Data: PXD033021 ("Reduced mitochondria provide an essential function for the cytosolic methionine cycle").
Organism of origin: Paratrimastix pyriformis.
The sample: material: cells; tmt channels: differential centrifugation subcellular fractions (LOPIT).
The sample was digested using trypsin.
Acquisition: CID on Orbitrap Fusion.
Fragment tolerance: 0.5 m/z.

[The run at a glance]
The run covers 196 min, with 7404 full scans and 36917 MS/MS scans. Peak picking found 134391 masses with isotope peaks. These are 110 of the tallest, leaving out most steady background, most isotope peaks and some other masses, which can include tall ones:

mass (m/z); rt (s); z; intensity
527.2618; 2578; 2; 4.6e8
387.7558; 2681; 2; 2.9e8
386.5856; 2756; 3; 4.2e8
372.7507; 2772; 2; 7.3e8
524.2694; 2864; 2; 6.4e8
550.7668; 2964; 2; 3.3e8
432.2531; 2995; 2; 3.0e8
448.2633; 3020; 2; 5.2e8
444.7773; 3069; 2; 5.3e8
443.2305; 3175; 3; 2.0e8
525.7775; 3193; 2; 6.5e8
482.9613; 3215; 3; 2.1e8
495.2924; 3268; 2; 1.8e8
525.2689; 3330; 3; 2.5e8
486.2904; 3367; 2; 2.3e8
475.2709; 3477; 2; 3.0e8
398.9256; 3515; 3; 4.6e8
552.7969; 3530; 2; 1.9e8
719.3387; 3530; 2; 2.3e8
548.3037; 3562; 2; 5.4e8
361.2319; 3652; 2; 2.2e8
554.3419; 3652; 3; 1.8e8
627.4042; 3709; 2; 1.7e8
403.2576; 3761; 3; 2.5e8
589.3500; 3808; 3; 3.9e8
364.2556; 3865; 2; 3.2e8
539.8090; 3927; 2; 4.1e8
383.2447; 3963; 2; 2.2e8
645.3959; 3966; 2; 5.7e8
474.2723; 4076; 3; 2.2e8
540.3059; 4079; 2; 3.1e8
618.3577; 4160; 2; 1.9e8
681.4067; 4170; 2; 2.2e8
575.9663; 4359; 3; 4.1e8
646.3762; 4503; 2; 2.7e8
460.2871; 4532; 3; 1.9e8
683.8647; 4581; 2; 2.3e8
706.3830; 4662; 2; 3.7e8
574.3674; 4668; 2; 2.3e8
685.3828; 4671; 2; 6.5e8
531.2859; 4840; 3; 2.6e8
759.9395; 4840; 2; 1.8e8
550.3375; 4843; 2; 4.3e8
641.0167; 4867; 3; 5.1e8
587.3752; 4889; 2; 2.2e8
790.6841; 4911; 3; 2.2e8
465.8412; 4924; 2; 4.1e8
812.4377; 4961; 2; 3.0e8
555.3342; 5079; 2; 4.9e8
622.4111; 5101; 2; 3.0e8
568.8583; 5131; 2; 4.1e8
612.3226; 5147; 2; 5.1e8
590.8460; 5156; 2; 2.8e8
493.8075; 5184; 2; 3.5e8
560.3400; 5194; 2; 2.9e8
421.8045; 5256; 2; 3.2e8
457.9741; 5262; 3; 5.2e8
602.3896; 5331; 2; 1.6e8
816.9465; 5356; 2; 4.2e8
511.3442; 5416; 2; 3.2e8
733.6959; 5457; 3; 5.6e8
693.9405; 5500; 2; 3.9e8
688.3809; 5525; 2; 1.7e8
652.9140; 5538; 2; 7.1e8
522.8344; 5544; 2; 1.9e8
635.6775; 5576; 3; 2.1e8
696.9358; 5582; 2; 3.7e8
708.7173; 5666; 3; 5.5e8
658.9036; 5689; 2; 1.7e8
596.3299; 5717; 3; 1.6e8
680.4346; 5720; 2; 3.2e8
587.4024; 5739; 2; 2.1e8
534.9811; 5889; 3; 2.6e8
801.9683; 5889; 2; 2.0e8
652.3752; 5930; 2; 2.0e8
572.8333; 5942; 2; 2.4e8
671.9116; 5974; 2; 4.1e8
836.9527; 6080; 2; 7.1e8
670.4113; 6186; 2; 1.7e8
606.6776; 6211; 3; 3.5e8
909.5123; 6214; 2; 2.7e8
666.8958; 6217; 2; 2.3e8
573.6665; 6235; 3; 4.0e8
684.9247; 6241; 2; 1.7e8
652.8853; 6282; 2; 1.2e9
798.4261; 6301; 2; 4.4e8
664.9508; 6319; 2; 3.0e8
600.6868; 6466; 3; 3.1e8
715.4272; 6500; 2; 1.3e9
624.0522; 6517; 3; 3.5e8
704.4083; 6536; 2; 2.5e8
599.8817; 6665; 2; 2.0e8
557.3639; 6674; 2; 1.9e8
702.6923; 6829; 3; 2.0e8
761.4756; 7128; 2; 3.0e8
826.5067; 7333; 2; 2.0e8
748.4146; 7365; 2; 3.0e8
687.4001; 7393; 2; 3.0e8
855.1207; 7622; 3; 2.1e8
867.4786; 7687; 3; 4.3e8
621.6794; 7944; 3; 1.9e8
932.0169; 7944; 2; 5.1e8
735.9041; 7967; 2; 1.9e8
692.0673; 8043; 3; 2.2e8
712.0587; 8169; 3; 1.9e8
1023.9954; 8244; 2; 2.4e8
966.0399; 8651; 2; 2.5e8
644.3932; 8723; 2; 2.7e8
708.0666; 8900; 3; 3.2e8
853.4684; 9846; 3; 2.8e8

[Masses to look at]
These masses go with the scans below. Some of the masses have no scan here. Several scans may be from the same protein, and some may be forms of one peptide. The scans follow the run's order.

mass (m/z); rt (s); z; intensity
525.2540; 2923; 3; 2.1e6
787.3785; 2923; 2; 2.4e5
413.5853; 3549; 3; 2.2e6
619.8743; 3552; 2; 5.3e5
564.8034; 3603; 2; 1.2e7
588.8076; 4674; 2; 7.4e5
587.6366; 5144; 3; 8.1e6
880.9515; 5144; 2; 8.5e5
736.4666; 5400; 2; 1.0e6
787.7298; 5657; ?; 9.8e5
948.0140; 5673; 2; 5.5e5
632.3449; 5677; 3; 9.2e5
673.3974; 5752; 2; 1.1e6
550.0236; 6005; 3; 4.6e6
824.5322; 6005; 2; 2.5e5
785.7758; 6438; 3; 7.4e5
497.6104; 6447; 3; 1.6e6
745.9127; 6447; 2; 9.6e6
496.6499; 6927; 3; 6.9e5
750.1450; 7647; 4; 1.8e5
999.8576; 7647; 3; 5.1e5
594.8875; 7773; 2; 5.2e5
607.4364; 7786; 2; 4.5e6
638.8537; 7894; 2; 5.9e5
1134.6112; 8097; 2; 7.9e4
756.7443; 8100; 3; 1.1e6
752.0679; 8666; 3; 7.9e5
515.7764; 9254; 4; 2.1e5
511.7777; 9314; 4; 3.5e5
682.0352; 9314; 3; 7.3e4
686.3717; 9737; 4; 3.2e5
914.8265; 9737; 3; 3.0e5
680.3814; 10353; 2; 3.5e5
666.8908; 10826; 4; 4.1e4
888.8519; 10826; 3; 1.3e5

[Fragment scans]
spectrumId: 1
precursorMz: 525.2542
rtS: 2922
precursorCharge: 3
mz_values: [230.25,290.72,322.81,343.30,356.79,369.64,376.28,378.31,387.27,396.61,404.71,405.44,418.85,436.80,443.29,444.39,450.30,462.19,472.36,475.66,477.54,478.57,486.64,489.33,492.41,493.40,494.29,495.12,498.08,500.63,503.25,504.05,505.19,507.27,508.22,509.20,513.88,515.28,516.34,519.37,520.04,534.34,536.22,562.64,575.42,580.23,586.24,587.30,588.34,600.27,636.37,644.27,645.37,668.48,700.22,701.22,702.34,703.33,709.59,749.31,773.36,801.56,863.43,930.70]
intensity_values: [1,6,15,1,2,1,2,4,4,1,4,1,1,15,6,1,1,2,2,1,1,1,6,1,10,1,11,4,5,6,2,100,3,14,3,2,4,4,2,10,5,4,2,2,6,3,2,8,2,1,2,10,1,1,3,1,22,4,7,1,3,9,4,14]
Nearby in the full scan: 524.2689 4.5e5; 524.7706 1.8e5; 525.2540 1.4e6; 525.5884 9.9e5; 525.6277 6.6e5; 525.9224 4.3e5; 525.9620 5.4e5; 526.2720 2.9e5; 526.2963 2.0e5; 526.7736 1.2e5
Ion assignments: 702.34 = b4, 322.81 = y5^2, 436.80 = y7^2, 507.27 = y4, 494.29 = y8^2, 519.37 = parent-H2O^3, 644.27 = y5, 801.56 = b5, 587.30 = b3, 387.27 = y6^2, 534.34 = b7^2, 703.33 = b4 isotope, 773.36 = y6, 508.22 = y4 isotope, 588.34 = b3 isotope, 645.37 = y5 isotope
Sequences that fit:
- [TMT6plex]-LEDDVEHGM[Oxidation]QR (prob. 99%)
Protein: Cullin 1 (PAPYR_2292, A0ABQ8UQZ9)

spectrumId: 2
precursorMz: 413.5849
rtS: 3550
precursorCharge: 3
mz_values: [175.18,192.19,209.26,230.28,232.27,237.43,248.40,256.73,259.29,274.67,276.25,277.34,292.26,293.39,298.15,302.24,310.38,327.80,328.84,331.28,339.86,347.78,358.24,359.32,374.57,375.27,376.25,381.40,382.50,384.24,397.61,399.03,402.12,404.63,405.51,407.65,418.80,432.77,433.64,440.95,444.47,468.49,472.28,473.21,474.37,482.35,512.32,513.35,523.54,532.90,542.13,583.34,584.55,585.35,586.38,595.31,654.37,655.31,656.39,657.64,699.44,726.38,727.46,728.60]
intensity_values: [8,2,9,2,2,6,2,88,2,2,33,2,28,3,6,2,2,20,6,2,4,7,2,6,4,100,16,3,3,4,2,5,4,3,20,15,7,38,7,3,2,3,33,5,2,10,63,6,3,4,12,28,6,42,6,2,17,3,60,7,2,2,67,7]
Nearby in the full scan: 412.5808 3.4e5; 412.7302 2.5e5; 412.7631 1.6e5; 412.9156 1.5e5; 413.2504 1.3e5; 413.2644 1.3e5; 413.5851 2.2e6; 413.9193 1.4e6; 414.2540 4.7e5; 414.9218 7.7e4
Ion assignments: 375.27 = y3, 256.73 = y4^2, 727.46 = b5, 512.32 = y4, 656.39 = b4, 585.35 = b3, 432.77 = b6^2, 276.25 = y2, 472.28 = b2, 292.26 = y5^2, 583.34 = y5, 327.80 = y6^2, 654.37 = y6, 376.25 = y3 isotope, 407.65 = parent-H2O^3, 482.35 = b7^2, 175.18 = y1, 728.60 = b5 isotope, 359.32 = b1, 586.38 = b3 isotope, 513.35 = y4 isotope, 473.21 = b2 isotope, 532.90 = b8^2, 384.24 = y7^2, 440.95 = y8^2, 655.31 = y6 isotope
Sequences that fit:
- [TMT6plex]-ELLAAHVTR (prob. 99%)
Protein: Cullin 1 (PAPYR_2292, A0ABQ8UQZ9)

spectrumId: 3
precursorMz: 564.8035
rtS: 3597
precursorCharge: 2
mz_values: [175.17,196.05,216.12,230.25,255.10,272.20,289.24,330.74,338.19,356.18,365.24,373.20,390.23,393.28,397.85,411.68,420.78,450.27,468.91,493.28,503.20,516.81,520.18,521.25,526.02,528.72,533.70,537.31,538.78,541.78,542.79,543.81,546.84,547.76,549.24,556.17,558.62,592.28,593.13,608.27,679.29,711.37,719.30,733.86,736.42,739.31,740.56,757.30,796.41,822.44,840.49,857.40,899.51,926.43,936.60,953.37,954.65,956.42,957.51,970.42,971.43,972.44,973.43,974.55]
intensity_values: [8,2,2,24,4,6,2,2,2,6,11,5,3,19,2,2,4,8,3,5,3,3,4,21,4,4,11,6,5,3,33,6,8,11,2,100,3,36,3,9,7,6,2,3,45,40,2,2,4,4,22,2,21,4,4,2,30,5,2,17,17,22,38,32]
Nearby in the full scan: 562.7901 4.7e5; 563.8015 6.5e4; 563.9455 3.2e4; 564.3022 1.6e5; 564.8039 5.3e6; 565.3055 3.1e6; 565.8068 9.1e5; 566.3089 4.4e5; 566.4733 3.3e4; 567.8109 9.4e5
Ion assignments: 556.17 = parent-H2O^2, 736.42 = y7, 739.31 = b5, 592.28 = b4, 954.65 = b7, 840.49 = b6, 521.25 = b3, 393.28 = b1, 365.24 = a1, 608.27 = y5, 450.27 = b2, 175.17 = y1, 679.29 = y6, 272.20 = y2-NH3, 537.31 = y4, 373.20 = y3-NH3, 493.28 = a3, 936.60 = b7-H2O, 822.44 = b6-H2O, 520.18 = y4-NH3, 390.23 = y3, 593.13 = b4 isotope, 503.20 = b3-H2O, 289.24 = y2
Sequences that fit:
- [TMT6plex]-YGAAFTNR (prob. 99%)
Protein: Cullin 1 (PAPYR_2292, A0ABQ8UQZ9)

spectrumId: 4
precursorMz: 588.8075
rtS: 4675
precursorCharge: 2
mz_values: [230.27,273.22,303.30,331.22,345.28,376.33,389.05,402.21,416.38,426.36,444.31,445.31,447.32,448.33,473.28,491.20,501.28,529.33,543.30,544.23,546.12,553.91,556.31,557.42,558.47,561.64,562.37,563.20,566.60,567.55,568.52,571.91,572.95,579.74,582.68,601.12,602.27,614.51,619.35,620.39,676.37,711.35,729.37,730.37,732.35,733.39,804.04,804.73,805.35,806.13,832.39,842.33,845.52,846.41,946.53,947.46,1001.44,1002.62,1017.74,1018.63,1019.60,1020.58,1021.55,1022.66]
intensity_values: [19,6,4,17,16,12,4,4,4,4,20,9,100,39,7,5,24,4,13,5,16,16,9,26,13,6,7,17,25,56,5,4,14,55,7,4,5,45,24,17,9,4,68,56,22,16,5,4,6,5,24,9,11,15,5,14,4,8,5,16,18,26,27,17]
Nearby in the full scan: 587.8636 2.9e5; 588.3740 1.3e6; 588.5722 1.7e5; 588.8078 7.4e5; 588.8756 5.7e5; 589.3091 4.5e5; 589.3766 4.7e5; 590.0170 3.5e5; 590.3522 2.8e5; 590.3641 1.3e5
Ion assignments: 579.74 = parent-H2O^2, 614.51 = b4, 501.28 = b3, 832.39 = y7, 563.20 = y4, 546.12 = y4-NH3, 345.28 = b1, 676.37 = y5, 842.33 = b6, 1002.62 = b7, 473.28 = a3, 402.21 = b2, 711.35 = b5
Sequences that fit:
- [TMT6plex]-DGVLPMC[Carbamidomethyl]R (prob. 90%)
Protein: Cullin 1 (PAPYR_2292, A0ABQ8UQZ9)

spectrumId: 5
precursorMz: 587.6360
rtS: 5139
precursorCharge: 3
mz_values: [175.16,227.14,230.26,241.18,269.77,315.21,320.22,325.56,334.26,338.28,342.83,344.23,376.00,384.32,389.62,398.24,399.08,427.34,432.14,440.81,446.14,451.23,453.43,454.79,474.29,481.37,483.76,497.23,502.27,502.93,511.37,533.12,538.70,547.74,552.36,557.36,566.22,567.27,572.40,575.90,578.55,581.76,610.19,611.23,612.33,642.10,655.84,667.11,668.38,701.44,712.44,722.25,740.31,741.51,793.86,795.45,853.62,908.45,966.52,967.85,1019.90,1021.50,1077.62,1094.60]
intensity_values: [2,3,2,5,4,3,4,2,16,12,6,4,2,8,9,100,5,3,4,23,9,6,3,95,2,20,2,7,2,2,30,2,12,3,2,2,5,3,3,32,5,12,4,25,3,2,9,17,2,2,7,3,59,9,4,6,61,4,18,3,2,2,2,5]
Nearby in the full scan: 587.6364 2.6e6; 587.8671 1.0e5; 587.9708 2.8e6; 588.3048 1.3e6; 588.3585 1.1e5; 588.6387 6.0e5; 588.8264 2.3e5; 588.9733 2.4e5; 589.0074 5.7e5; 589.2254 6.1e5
Ion assignments: 398.24 = b5^2, 454.79 = b6^2, 853.62 = y6, 740.31 = y5, 575.90 = b8^2, 511.37 = b7^2, 611.23 = y4, 481.37 = b2, 966.52 = y7, 334.26 = b4^2, 581.76 = parent-H2O^3, 338.28 = y2, 446.14 = b6-H2O^2 or b6-NH3^2, 741.51 = y5 isotope, 655.84 = b9^2, 712.44 = b10^2, 451.23 = y3, 795.45 = b5, 241.18 = b2^2, 1094.60 = y8, 269.77 = b3^2, 344.23 = b1, 793.86 = b11^2, 908.45 = b6, 320.22 = y2-H2O, 547.74 = y8^2, 427.34 = y6^2, 453.43 = a2, 483.76 = y7^2, 175.16 = y1, 1021.50 = b7
Sequences that fit:
- [TMT6plex]-NHGEQLLEC[Carbamidomethyl]LYR (prob. 99%)
Protein: Cullin 1 (PAPYR_2292, A0ABQ8UQZ9)

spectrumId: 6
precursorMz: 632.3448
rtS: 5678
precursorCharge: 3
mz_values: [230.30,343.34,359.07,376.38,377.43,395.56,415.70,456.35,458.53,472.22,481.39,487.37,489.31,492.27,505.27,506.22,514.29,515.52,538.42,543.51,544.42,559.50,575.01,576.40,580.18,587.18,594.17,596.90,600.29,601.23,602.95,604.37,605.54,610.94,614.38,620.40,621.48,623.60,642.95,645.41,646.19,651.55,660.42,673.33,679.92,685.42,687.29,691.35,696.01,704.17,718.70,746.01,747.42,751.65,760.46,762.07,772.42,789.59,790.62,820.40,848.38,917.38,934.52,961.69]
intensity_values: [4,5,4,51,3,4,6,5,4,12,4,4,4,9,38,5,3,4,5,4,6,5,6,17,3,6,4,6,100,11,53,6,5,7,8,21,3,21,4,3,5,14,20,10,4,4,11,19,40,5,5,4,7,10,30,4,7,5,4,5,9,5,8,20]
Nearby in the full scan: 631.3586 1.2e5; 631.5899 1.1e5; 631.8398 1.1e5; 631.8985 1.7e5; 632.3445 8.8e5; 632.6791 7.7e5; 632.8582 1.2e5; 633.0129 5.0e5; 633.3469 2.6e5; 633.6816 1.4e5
Ion assignments: 602.95 = b9^2, 376.38 = y1, 696.01 = b11^2, 505.27 = y2, 760.46 = b12^2, 961.69 = b7, 660.42 = b4, 691.35 = y4, 576.40 = y3, 651.55 = b10-H2O^2, 472.22 = b7-H2O^2, 751.65 = b12-H2O^2, 673.33 = y4-H2O, 848.38 = b6, 934.52 = y6, 747.42 = b5, 575.01 = y8^2, 538.42 = b8^2, 456.35 = b2, 506.22 = y2 isotope, 343.34 = b1, 820.40 = y5, 481.39 = b7^2, 377.43 = y1 isotope
Sequences that fit:
- [TMT6plex]-LLM[Oxidation]GSTLNEDAEK[TMT6plex] (prob. 99%)
Protein: Cullin 1 (PAPYR_2292, A0ABQ8UQZ9)

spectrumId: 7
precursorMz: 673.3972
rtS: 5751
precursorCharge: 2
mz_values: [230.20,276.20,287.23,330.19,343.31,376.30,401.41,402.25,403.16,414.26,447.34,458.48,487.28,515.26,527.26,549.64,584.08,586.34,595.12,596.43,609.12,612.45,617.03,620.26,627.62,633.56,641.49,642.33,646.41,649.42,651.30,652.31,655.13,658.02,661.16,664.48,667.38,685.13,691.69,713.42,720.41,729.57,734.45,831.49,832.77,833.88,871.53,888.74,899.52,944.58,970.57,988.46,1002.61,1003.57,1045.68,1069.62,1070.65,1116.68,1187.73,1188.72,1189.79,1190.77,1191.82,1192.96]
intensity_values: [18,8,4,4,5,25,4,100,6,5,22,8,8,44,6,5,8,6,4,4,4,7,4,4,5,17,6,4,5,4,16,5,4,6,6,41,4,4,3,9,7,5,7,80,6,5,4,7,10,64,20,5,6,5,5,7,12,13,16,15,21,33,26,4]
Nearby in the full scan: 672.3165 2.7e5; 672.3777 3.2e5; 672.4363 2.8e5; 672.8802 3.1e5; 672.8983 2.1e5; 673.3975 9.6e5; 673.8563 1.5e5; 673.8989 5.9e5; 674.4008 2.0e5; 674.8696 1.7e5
Ion assignments: 402.25 = b2, 831.49 = y5, 944.58 = y6, 515.26 = b3, 664.48 = parent-H2O^2, 376.30 = y1, 447.34 = y2, 970.57 = b7, 633.56 = y3, 899.52 = b6, 713.42 = b5, 487.28 = a3, 734.45 = y4, 612.45 = b4, 403.16 = b2 isotope, 871.53 = a6, 287.23 = b1
Sequences that fit:
- [TMT6plex]-GDLPTWAK[TMT6plex] (prob. 99%)
Protein: Queuine tRNA-ribosyltransferase catalytic subunit 1 (PAPYR_5699, A0ABQ8UKM3)

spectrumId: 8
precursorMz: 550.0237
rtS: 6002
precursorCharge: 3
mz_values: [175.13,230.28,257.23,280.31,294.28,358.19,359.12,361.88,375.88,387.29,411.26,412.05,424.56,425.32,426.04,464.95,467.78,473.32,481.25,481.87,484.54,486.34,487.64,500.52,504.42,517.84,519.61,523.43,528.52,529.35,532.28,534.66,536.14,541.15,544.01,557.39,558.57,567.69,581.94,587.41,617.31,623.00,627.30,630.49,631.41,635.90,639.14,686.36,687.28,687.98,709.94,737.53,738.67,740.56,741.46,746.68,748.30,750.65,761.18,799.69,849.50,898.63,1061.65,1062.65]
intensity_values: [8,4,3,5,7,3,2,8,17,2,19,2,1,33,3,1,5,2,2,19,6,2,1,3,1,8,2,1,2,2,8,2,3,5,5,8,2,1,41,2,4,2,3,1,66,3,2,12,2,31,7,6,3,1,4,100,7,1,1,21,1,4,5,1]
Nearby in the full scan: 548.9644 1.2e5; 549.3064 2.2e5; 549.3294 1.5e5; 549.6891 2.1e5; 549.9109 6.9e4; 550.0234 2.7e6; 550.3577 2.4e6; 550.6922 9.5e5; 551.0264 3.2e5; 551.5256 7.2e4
Ion assignments: 631.41 = b7^2, 581.94 = b6^2, 425.32 = b3^2, 687.98 = b8^2, 799.69 = y7, 481.87 = b4^2, 375.88 = b2^2, 686.36 = y6, 557.39 = y5, 175.13 = y1, 294.28 = b1^2, 737.53 = b9^2, 1061.65 = y9, 898.63 = y8, 257.23 = y2-NH3, 486.34 = y4, 387.29 = y3, 687.28 = y6 isotope, 558.57 = y5 isotope, 1062.65 = y9 isotope
Sequences that fit:
- [TMT6plex]-K[TMT6plex]YVIEAVIVR (prob. 99%)
Protein: Cullin 1 (PAPYR_2292, A0ABQ8UQZ9)

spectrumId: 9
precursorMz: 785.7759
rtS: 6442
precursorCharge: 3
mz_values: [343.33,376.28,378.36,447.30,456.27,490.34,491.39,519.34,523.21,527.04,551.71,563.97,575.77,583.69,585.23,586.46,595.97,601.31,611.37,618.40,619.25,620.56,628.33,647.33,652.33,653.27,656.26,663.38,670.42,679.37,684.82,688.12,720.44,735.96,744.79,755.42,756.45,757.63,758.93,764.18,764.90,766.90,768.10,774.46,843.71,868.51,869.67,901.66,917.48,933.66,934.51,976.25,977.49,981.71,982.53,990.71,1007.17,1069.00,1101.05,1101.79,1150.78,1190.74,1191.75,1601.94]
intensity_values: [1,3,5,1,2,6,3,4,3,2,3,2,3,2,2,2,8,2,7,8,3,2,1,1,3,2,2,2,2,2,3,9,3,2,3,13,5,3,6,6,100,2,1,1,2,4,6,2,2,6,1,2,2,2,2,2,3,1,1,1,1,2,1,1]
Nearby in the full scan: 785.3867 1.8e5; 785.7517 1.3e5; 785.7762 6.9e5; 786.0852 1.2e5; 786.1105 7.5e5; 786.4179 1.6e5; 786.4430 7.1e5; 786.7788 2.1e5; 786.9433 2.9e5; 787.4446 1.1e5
Ion assignments: 755.42 = y4, 688.12 = b11^2, 595.97 = b9^2, 618.40 = y3, 869.67 = b14^2, 933.66 = b15^2, 490.34 = y2, 378.36 = y4^2, 756.45 = y4 isotope, 868.51 = y5, 376.28 = y1, 652.33 = b10^2, 619.25 = y3 isotope, 1007.17 = y16^2, 1190.74 = b9, 1191.75 = b9 isotope
Sequences that fit:
- [TMT6plex]-LIEM[Oxidation]ENSGALALLHQNK[TMT6plex] (prob. 99%)
Protein: Cullin 1 (PAPYR_2292, A0ABQ8UQZ9)

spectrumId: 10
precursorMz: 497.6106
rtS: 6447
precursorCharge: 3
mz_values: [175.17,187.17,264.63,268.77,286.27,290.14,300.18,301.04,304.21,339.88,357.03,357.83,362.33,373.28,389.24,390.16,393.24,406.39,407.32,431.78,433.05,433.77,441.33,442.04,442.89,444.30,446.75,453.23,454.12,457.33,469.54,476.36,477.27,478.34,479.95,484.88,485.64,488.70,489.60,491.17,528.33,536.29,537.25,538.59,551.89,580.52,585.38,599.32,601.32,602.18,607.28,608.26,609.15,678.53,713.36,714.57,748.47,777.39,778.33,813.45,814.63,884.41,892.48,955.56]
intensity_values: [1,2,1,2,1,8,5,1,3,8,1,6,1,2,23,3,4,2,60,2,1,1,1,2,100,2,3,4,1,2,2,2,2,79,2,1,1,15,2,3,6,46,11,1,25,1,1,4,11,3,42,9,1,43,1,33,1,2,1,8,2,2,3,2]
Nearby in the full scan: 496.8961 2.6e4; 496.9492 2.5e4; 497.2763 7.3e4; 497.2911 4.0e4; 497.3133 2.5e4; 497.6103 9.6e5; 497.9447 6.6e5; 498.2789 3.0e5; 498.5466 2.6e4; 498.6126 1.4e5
Ion assignments: 442.89 = b7^2, 478.34 = b8^2, 407.32 = b6^2, 536.29 = y4, 678.53 = y6, 607.28 = y5, 714.57 = b5, 551.89 = b9^2, 389.24 = y3, 601.32 = b10^2, 537.25 = y4 isotope, 608.26 = y5 isotope, 290.14 = y2, 813.45 = b6, 339.88 = y6^2, 528.33 = b3, 599.32 = b4, 304.21 = y5^2, 892.48 = y8, 446.75 = y8^2, 390.16 = y3 isotope, 814.63 = b6 isotope, 884.41 = b7, 457.33 = b2, 955.56 = b8
Sequences that fit:
- [TMT6plex]-VQAADVAAFVDR (prob. 99%)
Protein: Cullin 1 (PAPYR_2292, A0ABQ8UQZ9)

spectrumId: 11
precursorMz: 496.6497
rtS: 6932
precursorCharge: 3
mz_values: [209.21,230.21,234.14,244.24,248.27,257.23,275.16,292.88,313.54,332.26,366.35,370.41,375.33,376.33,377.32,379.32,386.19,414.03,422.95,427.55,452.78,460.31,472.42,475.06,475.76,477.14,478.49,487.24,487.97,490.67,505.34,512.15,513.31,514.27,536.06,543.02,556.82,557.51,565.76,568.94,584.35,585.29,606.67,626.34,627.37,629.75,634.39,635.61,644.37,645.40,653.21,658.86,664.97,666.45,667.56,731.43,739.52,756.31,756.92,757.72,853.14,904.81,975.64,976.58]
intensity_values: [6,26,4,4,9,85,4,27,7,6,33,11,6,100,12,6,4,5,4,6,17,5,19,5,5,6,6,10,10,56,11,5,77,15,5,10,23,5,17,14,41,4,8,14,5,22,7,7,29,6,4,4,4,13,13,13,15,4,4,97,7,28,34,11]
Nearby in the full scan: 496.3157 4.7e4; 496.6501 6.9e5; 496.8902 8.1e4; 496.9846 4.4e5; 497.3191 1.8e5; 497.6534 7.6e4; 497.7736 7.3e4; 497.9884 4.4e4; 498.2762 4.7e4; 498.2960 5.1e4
Ion assignments: 376.33 = y1, 257.23 = y2^2, 513.31 = y2, 490.67 = parent-H2O^3, 584.35 = y3, 975.64 = b7, 366.35 = y4^2, 644.37 = b4, 292.88 = y3^2, 556.82 = b8^2, 452.78 = b6^2, 739.52 = b5-H2O, 514.27 = y2 isotope, 731.43 = y4, 377.32 = y1 isotope, 976.58 = b7 isotope, 370.41 = b5-H2O^2, 645.40 = b4 isotope, 379.32 = b5^2, 557.51 = b3, 422.95 = y5^2, 585.29 = y3 isotope
Sequences that fit:
- [TMT6plex]-LLTSLFAHK[TMT6plex] (prob. 95%)
Protein: Cullin 1 (PAPYR_2292, A0ABQ8UQZ9)

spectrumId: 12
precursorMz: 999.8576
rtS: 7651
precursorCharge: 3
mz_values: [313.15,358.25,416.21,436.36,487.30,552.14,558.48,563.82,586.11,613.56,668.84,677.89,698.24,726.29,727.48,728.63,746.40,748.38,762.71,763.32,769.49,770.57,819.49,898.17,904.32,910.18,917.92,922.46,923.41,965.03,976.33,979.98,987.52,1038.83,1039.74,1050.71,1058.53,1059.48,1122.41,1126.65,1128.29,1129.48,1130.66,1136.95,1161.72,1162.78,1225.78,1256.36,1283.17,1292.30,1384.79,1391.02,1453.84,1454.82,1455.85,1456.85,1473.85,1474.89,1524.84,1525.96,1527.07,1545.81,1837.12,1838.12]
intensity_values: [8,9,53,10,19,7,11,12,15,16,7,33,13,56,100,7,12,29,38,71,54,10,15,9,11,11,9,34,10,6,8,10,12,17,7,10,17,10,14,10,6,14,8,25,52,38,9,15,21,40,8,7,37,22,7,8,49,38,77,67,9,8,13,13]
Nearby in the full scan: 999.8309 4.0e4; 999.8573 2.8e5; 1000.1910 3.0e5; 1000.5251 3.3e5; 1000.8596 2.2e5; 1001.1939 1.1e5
Ion assignments: 727.48 = b12^2, 1524.84 = b13, 1525.96 = b13 isotope, 726.29 = y8, 769.49 = b6, 416.21 = y4, 1161.72 = y13, 1473.85 = y16, 1162.78 = y13 isotope, 1474.89 = y16 isotope, 1453.84 = b12, 922.46 = y10, 677.89 = b11^2, 1136.95 = b21^2, 487.30 = y5, 1038.83 = b19^2, 613.56 = b10^2, 1256.36 = b24^2, 1837.12 = b16, 1838.12 = b16 isotope, 563.82 = b9^2, 558.48 = y6, 910.18 = b16-H2O^2, 770.57 = b6 isotope, 923.41 = y10 isotope, 1126.65 = b9, 358.25 = b1, 1225.78 = b10, 1456.85 = y16-NH3, 1391.02 = b27^2
Sequences that fit:
- [TMT6plex]-QTPAAAPMEVEVAPSQPAAPVPAAAPTQA (prob. 90%)
Protein: CLASP N-terminal domain-containing protein (PAPYR_1986, A0ABQ8UV36)

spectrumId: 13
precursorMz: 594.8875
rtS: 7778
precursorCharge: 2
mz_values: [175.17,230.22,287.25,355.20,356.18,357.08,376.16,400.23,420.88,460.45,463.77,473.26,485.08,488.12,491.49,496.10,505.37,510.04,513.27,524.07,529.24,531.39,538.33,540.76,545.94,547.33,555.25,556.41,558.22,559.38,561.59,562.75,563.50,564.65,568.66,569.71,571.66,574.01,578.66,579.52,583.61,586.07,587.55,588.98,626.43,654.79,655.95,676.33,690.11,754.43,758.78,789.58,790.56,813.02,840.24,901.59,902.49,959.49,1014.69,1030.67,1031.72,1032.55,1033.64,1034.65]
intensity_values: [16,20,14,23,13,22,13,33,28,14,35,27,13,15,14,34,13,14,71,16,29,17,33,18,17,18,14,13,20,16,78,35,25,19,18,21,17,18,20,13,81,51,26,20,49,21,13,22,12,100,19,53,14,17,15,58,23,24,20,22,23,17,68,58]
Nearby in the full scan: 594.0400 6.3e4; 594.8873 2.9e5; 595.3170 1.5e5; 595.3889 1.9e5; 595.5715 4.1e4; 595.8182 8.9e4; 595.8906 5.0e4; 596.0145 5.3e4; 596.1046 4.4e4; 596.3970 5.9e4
Ion assignments: 754.43 = b5, 513.27 = b3, 901.59 = b6, 789.58 = y6, 586.07 = parent-H2O^2, 626.43 = b4, 400.23 = b2, 563.50 = y4, 676.33 = y5, 1014.69 = b7, 175.17 = y1, 287.25 = b1, 790.56 = y6 isotope
Sequences that fit:
- [TMT6plex]-GIILQFIR (prob. 99%)
Protein: Cullin 1 (PAPYR_2292, A0ABQ8UQZ9)

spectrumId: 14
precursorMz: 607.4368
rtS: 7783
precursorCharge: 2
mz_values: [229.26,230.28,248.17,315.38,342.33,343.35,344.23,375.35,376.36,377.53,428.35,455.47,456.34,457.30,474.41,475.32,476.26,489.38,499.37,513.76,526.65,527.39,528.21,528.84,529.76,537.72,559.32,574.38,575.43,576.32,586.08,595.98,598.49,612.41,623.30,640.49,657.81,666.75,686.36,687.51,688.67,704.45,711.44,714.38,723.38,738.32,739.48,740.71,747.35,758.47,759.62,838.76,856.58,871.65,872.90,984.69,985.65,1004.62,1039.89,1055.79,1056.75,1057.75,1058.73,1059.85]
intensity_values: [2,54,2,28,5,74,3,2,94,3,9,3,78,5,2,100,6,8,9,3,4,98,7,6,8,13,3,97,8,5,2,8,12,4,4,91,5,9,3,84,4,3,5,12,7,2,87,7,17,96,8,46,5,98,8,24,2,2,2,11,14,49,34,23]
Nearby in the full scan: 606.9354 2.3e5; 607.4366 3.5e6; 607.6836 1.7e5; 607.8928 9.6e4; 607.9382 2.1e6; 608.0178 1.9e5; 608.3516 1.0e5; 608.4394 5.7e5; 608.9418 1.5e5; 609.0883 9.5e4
Ion assignments: 475.32 = y2, 527.39 = b3, 871.65 = y6, 574.38 = y3, 758.47 = y5, 376.36 = y1, 640.49 = b4, 739.48 = b5, 687.51 = y4, 456.34 = b2, 343.35 = b1, 315.38 = a1, 598.49 = parent-H2O^2, 428.35 = a2, 499.37 = a3, 575.43 = y3 isotope, 759.62 = y5 isotope, 528.21 = b3 isotope, 476.26 = y2 isotope, 688.67 = y4 isotope, 377.53 = y1 isotope
Sequences that fit:
- [TMT6plex]-LLALVVK[TMT6plex] (prob. 99%)
Protein: CLASP N-terminal domain-containing protein (PAPYR_1986, A0ABQ8UV36)

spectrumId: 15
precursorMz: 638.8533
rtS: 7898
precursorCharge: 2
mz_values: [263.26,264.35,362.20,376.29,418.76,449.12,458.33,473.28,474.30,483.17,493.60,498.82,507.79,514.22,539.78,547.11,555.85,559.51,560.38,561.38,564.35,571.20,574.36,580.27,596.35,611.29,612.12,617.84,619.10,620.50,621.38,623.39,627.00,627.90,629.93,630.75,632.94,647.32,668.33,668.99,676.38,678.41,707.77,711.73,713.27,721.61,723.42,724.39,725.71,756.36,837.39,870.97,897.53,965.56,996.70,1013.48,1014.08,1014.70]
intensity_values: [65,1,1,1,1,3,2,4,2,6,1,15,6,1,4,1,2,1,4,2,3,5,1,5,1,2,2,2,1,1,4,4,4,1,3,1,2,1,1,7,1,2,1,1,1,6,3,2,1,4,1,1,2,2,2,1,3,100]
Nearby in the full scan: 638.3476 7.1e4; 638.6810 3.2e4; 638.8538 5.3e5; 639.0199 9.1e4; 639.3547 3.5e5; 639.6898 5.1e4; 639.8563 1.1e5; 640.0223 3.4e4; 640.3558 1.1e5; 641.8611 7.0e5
Ion assignments: no assignments
Sequences that fit: not identified

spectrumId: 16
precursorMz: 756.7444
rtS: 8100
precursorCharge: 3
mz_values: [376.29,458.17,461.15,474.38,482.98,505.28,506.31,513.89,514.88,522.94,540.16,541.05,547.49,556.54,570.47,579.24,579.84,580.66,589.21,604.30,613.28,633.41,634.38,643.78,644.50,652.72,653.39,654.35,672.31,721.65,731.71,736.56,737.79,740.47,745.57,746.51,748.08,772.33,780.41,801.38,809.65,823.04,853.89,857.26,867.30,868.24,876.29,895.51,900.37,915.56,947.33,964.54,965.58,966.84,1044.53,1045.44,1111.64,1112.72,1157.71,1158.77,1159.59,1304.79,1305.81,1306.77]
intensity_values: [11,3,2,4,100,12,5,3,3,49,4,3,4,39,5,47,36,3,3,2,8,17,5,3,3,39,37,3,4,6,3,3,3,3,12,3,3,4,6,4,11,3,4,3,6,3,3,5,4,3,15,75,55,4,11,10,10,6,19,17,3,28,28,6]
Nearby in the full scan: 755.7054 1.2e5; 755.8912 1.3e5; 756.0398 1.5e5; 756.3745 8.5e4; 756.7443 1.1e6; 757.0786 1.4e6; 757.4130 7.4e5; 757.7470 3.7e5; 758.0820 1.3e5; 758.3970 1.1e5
Ion assignments: 482.98 = y6^2, 964.54 = y6, 965.58 = y6 isotope, 522.94 = b7^2, 579.24 = b8^2, 556.54 = y7^2, 652.72 = b9^2, 1304.79 = b9, 1305.81 = b9 isotope, 1157.71 = b8, 633.41 = y3, 1158.77 = b8 isotope, 947.33 = b14^2, 505.28 = y2, 376.29 = y1, 809.65 = b12-H2O^2, 1044.53 = b7, 1111.64 = y7, 1112.72 = y7 isotope, 780.41 = y4, 634.38 = y3 isotope, 506.31 = y2 isotope, 801.38 = b5, 915.56 = b6
Sequences that fit:
- [TMT6plex]-ITVEENELFPSFQEK[TMT6plex] (prob. 99%)
Protein: UBX domain-containing protein (PAPYR_3940, A0ABQ8UL06)

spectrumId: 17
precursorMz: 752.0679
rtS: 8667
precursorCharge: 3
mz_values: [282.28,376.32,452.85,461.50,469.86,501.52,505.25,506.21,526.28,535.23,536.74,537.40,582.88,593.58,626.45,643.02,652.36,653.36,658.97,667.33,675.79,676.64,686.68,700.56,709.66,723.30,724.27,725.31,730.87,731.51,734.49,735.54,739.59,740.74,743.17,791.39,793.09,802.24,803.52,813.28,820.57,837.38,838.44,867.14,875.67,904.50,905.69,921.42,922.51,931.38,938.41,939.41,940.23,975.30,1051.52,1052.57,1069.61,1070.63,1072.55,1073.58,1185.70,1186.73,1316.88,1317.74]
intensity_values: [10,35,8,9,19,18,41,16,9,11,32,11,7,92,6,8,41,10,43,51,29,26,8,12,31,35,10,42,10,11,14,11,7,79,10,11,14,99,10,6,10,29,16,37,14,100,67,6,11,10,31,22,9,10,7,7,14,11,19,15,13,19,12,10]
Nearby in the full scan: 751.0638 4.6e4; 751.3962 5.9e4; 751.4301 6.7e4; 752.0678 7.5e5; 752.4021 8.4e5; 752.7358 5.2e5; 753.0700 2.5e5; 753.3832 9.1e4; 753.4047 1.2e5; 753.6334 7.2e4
Ion assignments: 904.50 = b6, 802.24 = b13^2, 593.58 = b9^2, 905.69 = b6 isotope, 658.97 = b10^2, 505.25 = y2, 652.36 = y3, 723.30 = y4, 376.32 = y1, 536.74 = b8^2, 709.66 = b11^2, 938.41 = y6, 675.79 = y10^2, 837.38 = y5, 469.86 = y6^2, 1072.55 = b8, 838.44 = y5 isotope, 1073.58 = b8 isotope, 734.49 = b4, 1069.61 = y7, 793.09 = b13-H2O^2, 875.67 = b14^2, 1185.70 = b9, 700.56 = b11-H2O^2, 535.23 = y7^2, 791.39 = b5, 1070.63 = y7 isotope, 724.27 = y4 isotope, 653.36 = y3 isotope, 452.85 = b6^2, 1052.57 = y7-NH3, 582.88 = y8-H2O^2, 1051.52 = y7-H2O, 921.42 = y6-NH3
Sequences that fit:
- [TMT6plex]-FEDIGLPALMTNAM[Oxidation]EK[TMT6plex] (prob. 99%)
Protein: Cullin 1 (PAPYR_2292, A0ABQ8UQZ9)

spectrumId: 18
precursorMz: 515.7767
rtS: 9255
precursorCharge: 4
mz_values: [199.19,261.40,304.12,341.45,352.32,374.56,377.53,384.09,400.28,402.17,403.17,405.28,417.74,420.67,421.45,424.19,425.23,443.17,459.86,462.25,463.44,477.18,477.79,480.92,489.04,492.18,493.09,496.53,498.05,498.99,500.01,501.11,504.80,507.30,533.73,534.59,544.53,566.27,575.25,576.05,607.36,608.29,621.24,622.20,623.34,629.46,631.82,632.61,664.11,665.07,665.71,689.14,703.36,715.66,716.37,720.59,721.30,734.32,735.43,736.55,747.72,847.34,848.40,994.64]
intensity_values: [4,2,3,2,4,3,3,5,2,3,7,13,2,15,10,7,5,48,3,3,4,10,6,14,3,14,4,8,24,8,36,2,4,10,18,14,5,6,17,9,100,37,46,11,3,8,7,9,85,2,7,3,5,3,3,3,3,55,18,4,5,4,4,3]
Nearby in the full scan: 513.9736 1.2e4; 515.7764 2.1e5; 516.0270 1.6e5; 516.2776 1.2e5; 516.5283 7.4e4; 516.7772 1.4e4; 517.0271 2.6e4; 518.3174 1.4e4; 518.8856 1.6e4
Ion assignments: 607.36 = y9^2, 664.11 = y10^2, 734.32 = b4, 443.17 = y10^3, 621.24 = b3, 533.73 = y8^2, 735.43 = b4 isotope, 420.67 = y6^2, 492.18 = b2, 480.92 = y11^3, 405.28 = y9^3, 622.20 = b3 isotope, 477.18 = y7^2, 629.46 = b13^3, 403.17 = y3, 566.27 = y4, 703.36 = y5, 493.09 = b2 isotope, 847.34 = b5, 994.64 = b6, 716.37 = b4-H2O, 720.59 = y11^2, 304.12 = y2
Sequences that fit:
- [TMT6plex]-FDELLM[Oxidation]LLHHYVER (prob. 99%)
Protein: Cullin 1 (PAPYR_2292, A0ABQ8UQZ9)

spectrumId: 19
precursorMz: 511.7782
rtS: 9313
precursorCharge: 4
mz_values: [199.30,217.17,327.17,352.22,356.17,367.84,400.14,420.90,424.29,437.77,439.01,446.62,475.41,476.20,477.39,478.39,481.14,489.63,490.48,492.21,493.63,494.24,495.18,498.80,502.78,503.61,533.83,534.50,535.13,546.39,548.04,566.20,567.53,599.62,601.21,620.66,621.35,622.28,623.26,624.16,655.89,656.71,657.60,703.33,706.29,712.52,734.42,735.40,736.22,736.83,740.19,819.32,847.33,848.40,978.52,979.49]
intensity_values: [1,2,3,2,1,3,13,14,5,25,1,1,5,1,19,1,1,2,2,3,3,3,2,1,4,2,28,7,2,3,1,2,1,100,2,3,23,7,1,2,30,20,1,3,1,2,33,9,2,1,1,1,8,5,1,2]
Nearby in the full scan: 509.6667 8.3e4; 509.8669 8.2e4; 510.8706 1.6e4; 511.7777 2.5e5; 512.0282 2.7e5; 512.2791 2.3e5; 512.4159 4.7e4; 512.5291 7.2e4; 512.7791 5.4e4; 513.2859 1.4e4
Compared with scan 18, this peptide measures about 15.99 Da lighter. Shared peaks include scan 18's b3, b4, b5, y4, y5, y6^2, y7^2 and y8^2. Moved by the same mass, divided by the ion's charge: scan 18's y9^2 to 599.62, y9^3 to 400.14, y10^2 to 655.89, y10^3 to 437.77, y11^2 to 712.52.
Ion assignments: 599.62 = y9^2, 734.42 = b4, 655.89 = y10^2, 533.83 = y8^2, 437.77 = y10^3, 621.35 = b3, 477.39 = y7^2, 420.90 = y6^2, 400.14 = y9^3, 735.40 = b4 isotope, 847.33 = b5, 622.28 = b3 isotope, 848.40 = b5 isotope, 492.21 = b2, 703.33 = y5, 546.39 = b7^2, 352.22 = y5^2, 566.20 = y4, 712.52 = y11^2
Sequences that fit:
- [TMT6plex]-FDELLMLLHHYVER (prob. 99%)
Protein: Cullin 1 (PAPYR_2292, A0ABQ8UQZ9)

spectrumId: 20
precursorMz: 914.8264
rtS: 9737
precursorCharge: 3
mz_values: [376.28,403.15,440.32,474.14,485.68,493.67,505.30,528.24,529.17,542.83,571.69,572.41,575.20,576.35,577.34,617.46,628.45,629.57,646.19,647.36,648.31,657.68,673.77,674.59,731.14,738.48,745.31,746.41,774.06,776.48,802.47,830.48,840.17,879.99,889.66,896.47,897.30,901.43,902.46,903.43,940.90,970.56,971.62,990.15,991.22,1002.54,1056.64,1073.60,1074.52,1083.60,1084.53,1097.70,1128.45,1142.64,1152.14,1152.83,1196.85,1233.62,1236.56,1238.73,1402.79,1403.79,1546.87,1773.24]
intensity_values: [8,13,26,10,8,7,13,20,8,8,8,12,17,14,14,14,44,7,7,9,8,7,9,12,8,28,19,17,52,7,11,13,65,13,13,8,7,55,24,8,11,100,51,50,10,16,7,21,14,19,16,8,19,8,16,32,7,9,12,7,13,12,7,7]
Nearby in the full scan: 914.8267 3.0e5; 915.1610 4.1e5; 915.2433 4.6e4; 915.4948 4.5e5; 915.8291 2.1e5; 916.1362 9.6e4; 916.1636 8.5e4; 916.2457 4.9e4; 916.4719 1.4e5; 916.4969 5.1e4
Ion assignments: 970.56 = y10, 901.43 = b6, 774.06 = b12^2, 971.62 = y10 isotope, 738.48 = b11^2, 440.32 = y4, 902.46 = b6 isotope, 1073.60 = b8, 745.31 = y7, 1083.60 = y11, 1084.53 = y11 isotope, 1002.54 = b7, 1152.14 = b20^2, 617.46 = b9^2, 577.34 = y5, 1074.52 = b8 isotope, 830.48 = b13^2, 1236.56 = b22^2, 802.47 = b5, 1233.62 = b9, 485.68 = y10^2, 896.47 = y9-NH3, 1196.85 = y12, 1546.87 = b12
Sequences that fit:
- [TMT6plex]-VC[Carbamidomethyl]IEAVTAC[Carbamidomethyl]LEALLGPAPAHPAPR (prob. 99%)
Protein: CLASP N-terminal domain-containing protein (PAPYR_1986, A0ABQ8UV36)

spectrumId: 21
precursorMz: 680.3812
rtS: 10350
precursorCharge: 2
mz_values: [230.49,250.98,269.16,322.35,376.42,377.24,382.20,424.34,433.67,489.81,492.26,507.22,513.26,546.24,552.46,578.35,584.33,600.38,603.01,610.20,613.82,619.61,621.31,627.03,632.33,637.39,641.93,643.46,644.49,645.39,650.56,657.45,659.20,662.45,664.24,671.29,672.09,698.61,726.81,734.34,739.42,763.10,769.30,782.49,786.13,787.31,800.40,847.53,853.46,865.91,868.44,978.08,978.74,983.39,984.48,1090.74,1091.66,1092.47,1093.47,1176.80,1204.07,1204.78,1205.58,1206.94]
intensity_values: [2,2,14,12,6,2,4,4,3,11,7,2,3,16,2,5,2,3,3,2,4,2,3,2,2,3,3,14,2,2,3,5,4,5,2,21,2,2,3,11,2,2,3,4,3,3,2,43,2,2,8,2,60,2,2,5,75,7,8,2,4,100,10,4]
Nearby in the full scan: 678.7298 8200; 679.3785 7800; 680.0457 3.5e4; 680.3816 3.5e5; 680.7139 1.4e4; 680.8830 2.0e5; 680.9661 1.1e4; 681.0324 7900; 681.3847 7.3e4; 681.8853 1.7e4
Compared with scan 19, the neutral mass is about 684.34 Da lighter. Recurring here: that scan's b2, b3, b4 and b5.
Ion assignments: 1204.78 = b8, 1091.66 = b7, 978.74 = b6, 847.53 = b5, 671.29 = parent-H2O^2, 269.16 = y2, 734.34 = b4, 868.44 = y7, 1092.47 = b7 isotope, 492.26 = b2, 382.20 = y3, 513.26 = y4, 621.31 = b3, 983.39 = y8, 984.48 = y8 isotope
Sequences that fit:
- [TMT6plex]-FDELLMLLH (prob. 99%)
Protein: Cullin 1 (PAPYR_2292, A0ABQ8UQZ9)

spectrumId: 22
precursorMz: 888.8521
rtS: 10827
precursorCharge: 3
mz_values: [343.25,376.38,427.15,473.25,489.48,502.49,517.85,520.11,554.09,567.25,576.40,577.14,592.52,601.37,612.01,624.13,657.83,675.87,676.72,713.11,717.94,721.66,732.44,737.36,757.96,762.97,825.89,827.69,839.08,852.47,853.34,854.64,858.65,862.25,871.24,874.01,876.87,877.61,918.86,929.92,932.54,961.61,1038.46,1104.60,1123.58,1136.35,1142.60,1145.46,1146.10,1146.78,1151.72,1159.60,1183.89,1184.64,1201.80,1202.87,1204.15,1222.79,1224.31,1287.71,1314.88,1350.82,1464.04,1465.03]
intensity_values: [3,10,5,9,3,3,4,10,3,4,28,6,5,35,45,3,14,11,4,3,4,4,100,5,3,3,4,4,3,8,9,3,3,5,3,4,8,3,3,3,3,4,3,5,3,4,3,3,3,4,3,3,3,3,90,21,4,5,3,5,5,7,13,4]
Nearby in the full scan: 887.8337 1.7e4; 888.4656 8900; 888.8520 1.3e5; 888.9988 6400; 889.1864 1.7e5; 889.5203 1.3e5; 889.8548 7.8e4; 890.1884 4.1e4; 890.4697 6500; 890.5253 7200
Ion assignments: 732.44 = b11^2, 1201.80 = y9, 612.01 = b9^2, 601.37 = y9^2, 576.40 = b8^2, 1202.87 = y9 isotope, 657.83 = y10^2, 1464.04 = b11, 675.87 = b10^2, 520.11 = b7^2, 376.38 = y1, 852.47 = b6, 1350.82 = b10, 1314.88 = y10, 1222.79 = b9, 1104.60 = y8, 1465.03 = b11 isotope, 489.48 = y2, 1151.72 = b8, 343.25 = b1
Sequences that fit:
- [TMT6plex]-LPLAIDWLAQLPTDPNSTIK[TMT6plex] (prob. 99%)
Protein: Uncharacterized protein (PAPYR_10728, A0ABQ8U5B0)

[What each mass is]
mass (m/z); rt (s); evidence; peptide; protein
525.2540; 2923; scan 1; [TMT6plex]-LEDDVEHGM[Oxidation]QR; Cullin 1 (A0ABQ8UQZ9)
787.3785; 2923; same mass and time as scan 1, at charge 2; [TMT6plex]-LEDDVEHGM[Oxidation]QR; Cullin 1 (A0ABQ8UQZ9)
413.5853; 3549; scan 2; [TMT6plex]-ELLAAHVTR; Cullin 1 (A0ABQ8UQZ9)
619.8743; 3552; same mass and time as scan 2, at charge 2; [TMT6plex]-ELLAAHVTR; Cullin 1 (A0ABQ8UQZ9)
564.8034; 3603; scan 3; [TMT6plex]-YGAAFTNR; Cullin 1 (A0ABQ8UQZ9)
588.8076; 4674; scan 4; [TMT6plex]-DGVLPMC[Carbamidomethyl]R; Cullin 1 (A0ABQ8UQZ9)
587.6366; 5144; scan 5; [TMT6plex]-NHGEQLLEC[Carbamidomethyl]LYR; Cullin 1 (A0ABQ8UQZ9)
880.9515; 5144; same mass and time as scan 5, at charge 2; [TMT6plex]-NHGEQLLEC[Carbamidomethyl]LYR; Cullin 1 (A0ABQ8UQZ9)
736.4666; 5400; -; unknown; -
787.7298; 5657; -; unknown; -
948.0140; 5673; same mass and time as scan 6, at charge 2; [TMT6plex]-LLM[Oxidation]GSTLNEDAEK[TMT6plex]; Cullin 1 (A0ABQ8UQZ9)
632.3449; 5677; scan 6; [TMT6plex]-LLM[Oxidation]GSTLNEDAEK[TMT6plex]; Cullin 1 (A0ABQ8UQZ9)
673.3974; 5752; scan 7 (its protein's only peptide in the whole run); [TMT6plex]-GDLPTWAK[TMT6plex]; Queuine tRNA-ribosyltransferase catalytic subunit 1 (A0ABQ8UKM3) (rests on one peptide)
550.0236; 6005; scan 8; [TMT6plex]-K[TMT6plex]YVIEAVIVR; Cullin 1 (A0ABQ8UQZ9)
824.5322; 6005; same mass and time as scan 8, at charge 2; [TMT6plex]-K[TMT6plex]YVIEAVIVR; Cullin 1 (A0ABQ8UQZ9)
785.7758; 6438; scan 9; [TMT6plex]-LIEM[Oxidation]ENSGALALLHQNK[TMT6plex]; Cullin 1 (A0ABQ8UQZ9)
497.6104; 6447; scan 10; [TMT6plex]-VQAADVAAFVDR; Cullin 1 (A0ABQ8UQZ9)
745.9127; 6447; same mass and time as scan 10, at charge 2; [TMT6plex]-VQAADVAAFVDR; Cullin 1 (A0ABQ8UQZ9)
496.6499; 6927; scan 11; [TMT6plex]-LLTSLFAHK[TMT6plex]; Cullin 1 (A0ABQ8UQZ9)
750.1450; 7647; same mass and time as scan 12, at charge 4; [TMT6plex]-QTPAAAPMEVEVAPSQPAAPVPAAAPTQA; CLASP N-terminal domain-containing protein (A0ABQ8UV36)
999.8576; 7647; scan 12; [TMT6plex]-QTPAAAPMEVEVAPSQPAAPVPAAAPTQA; CLASP N-terminal domain-containing protein (A0ABQ8UV36)
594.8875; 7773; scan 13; [TMT6plex]-GIILQFIR; Cullin 1 (A0ABQ8UQZ9)
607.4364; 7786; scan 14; [TMT6plex]-LLALVVK[TMT6plex]; CLASP N-terminal domain-containing protein (A0ABQ8UV36)
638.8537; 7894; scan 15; unknown; -
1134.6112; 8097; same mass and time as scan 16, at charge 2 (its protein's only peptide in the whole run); [TMT6plex]-ITVEENELFPSFQEK[TMT6plex]; UBX domain-containing protein (A0ABQ8UL06) (rests on one peptide)
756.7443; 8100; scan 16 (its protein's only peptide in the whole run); [TMT6plex]-ITVEENELFPSFQEK[TMT6plex]; UBX domain-containing protein (A0ABQ8UL06) (rests on one peptide)
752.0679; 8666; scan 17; [TMT6plex]-FEDIGLPALMTNAM[Oxidation]EK[TMT6plex]; Cullin 1 (A0ABQ8UQZ9)
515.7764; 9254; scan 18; [TMT6plex]-FDELLM[Oxidation]LLHHYVER; Cullin 1 (A0ABQ8UQZ9)
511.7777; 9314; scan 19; [TMT6plex]-FDELLMLLHHYVER; Cullin 1 (A0ABQ8UQZ9)
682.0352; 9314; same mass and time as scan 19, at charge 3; [TMT6plex]-FDELLMLLHHYVER; Cullin 1 (A0ABQ8UQZ9)
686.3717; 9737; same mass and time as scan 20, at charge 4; [TMT6plex]-VC[Carbamidomethyl]IEAVTAC[Carbamidomethyl]LEALLGPAPAHPAPR; CLASP N-terminal domain-containing protein (A0ABQ8UV36)
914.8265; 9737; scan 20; [TMT6plex]-VC[Carbamidomethyl]IEAVTAC[Carbamidomethyl]LEALLGPAPAHPAPR; CLASP N-terminal domain-containing protein (A0ABQ8UV36)
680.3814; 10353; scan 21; [TMT6plex]-FDELLMLLH; Cullin 1 (A0ABQ8UQZ9)
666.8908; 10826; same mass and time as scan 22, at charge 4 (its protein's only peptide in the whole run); [TMT6plex]-LPLAIDWLAQLPTDPNSTIK[TMT6plex]; Uncharacterized protein (A0ABQ8U5B0) (rests on one peptide)
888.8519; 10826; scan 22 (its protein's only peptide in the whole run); [TMT6plex]-LPLAIDWLAQLPTDPNSTIK[TMT6plex]; Uncharacterized protein (A0ABQ8U5B0) (rests on one peptide)

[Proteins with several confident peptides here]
- Scans 1, 2, 3, 4, 5, 6, 8, 9, 10, 11, 13, 17, 18, 19 and 21: 14 peptides of Cullin 1 (PAPYR_2292, A0ABQ8UQZ9). These scans cover residues 68-78, 129-140, 204-211, 308-333, 351-358, 378-389, 460-473, 488-500, 510-517, 566-581, 657-665 and 723-732 of its 790 residues.
- Scans 12, 14 and 20: 3 peptides of CLASP N-terminal domain-containing protein (PAPYR_1986, A0ABQ8UV36). These scans cover residues 96-102, 230-253 and 497-525 of its 525 residues.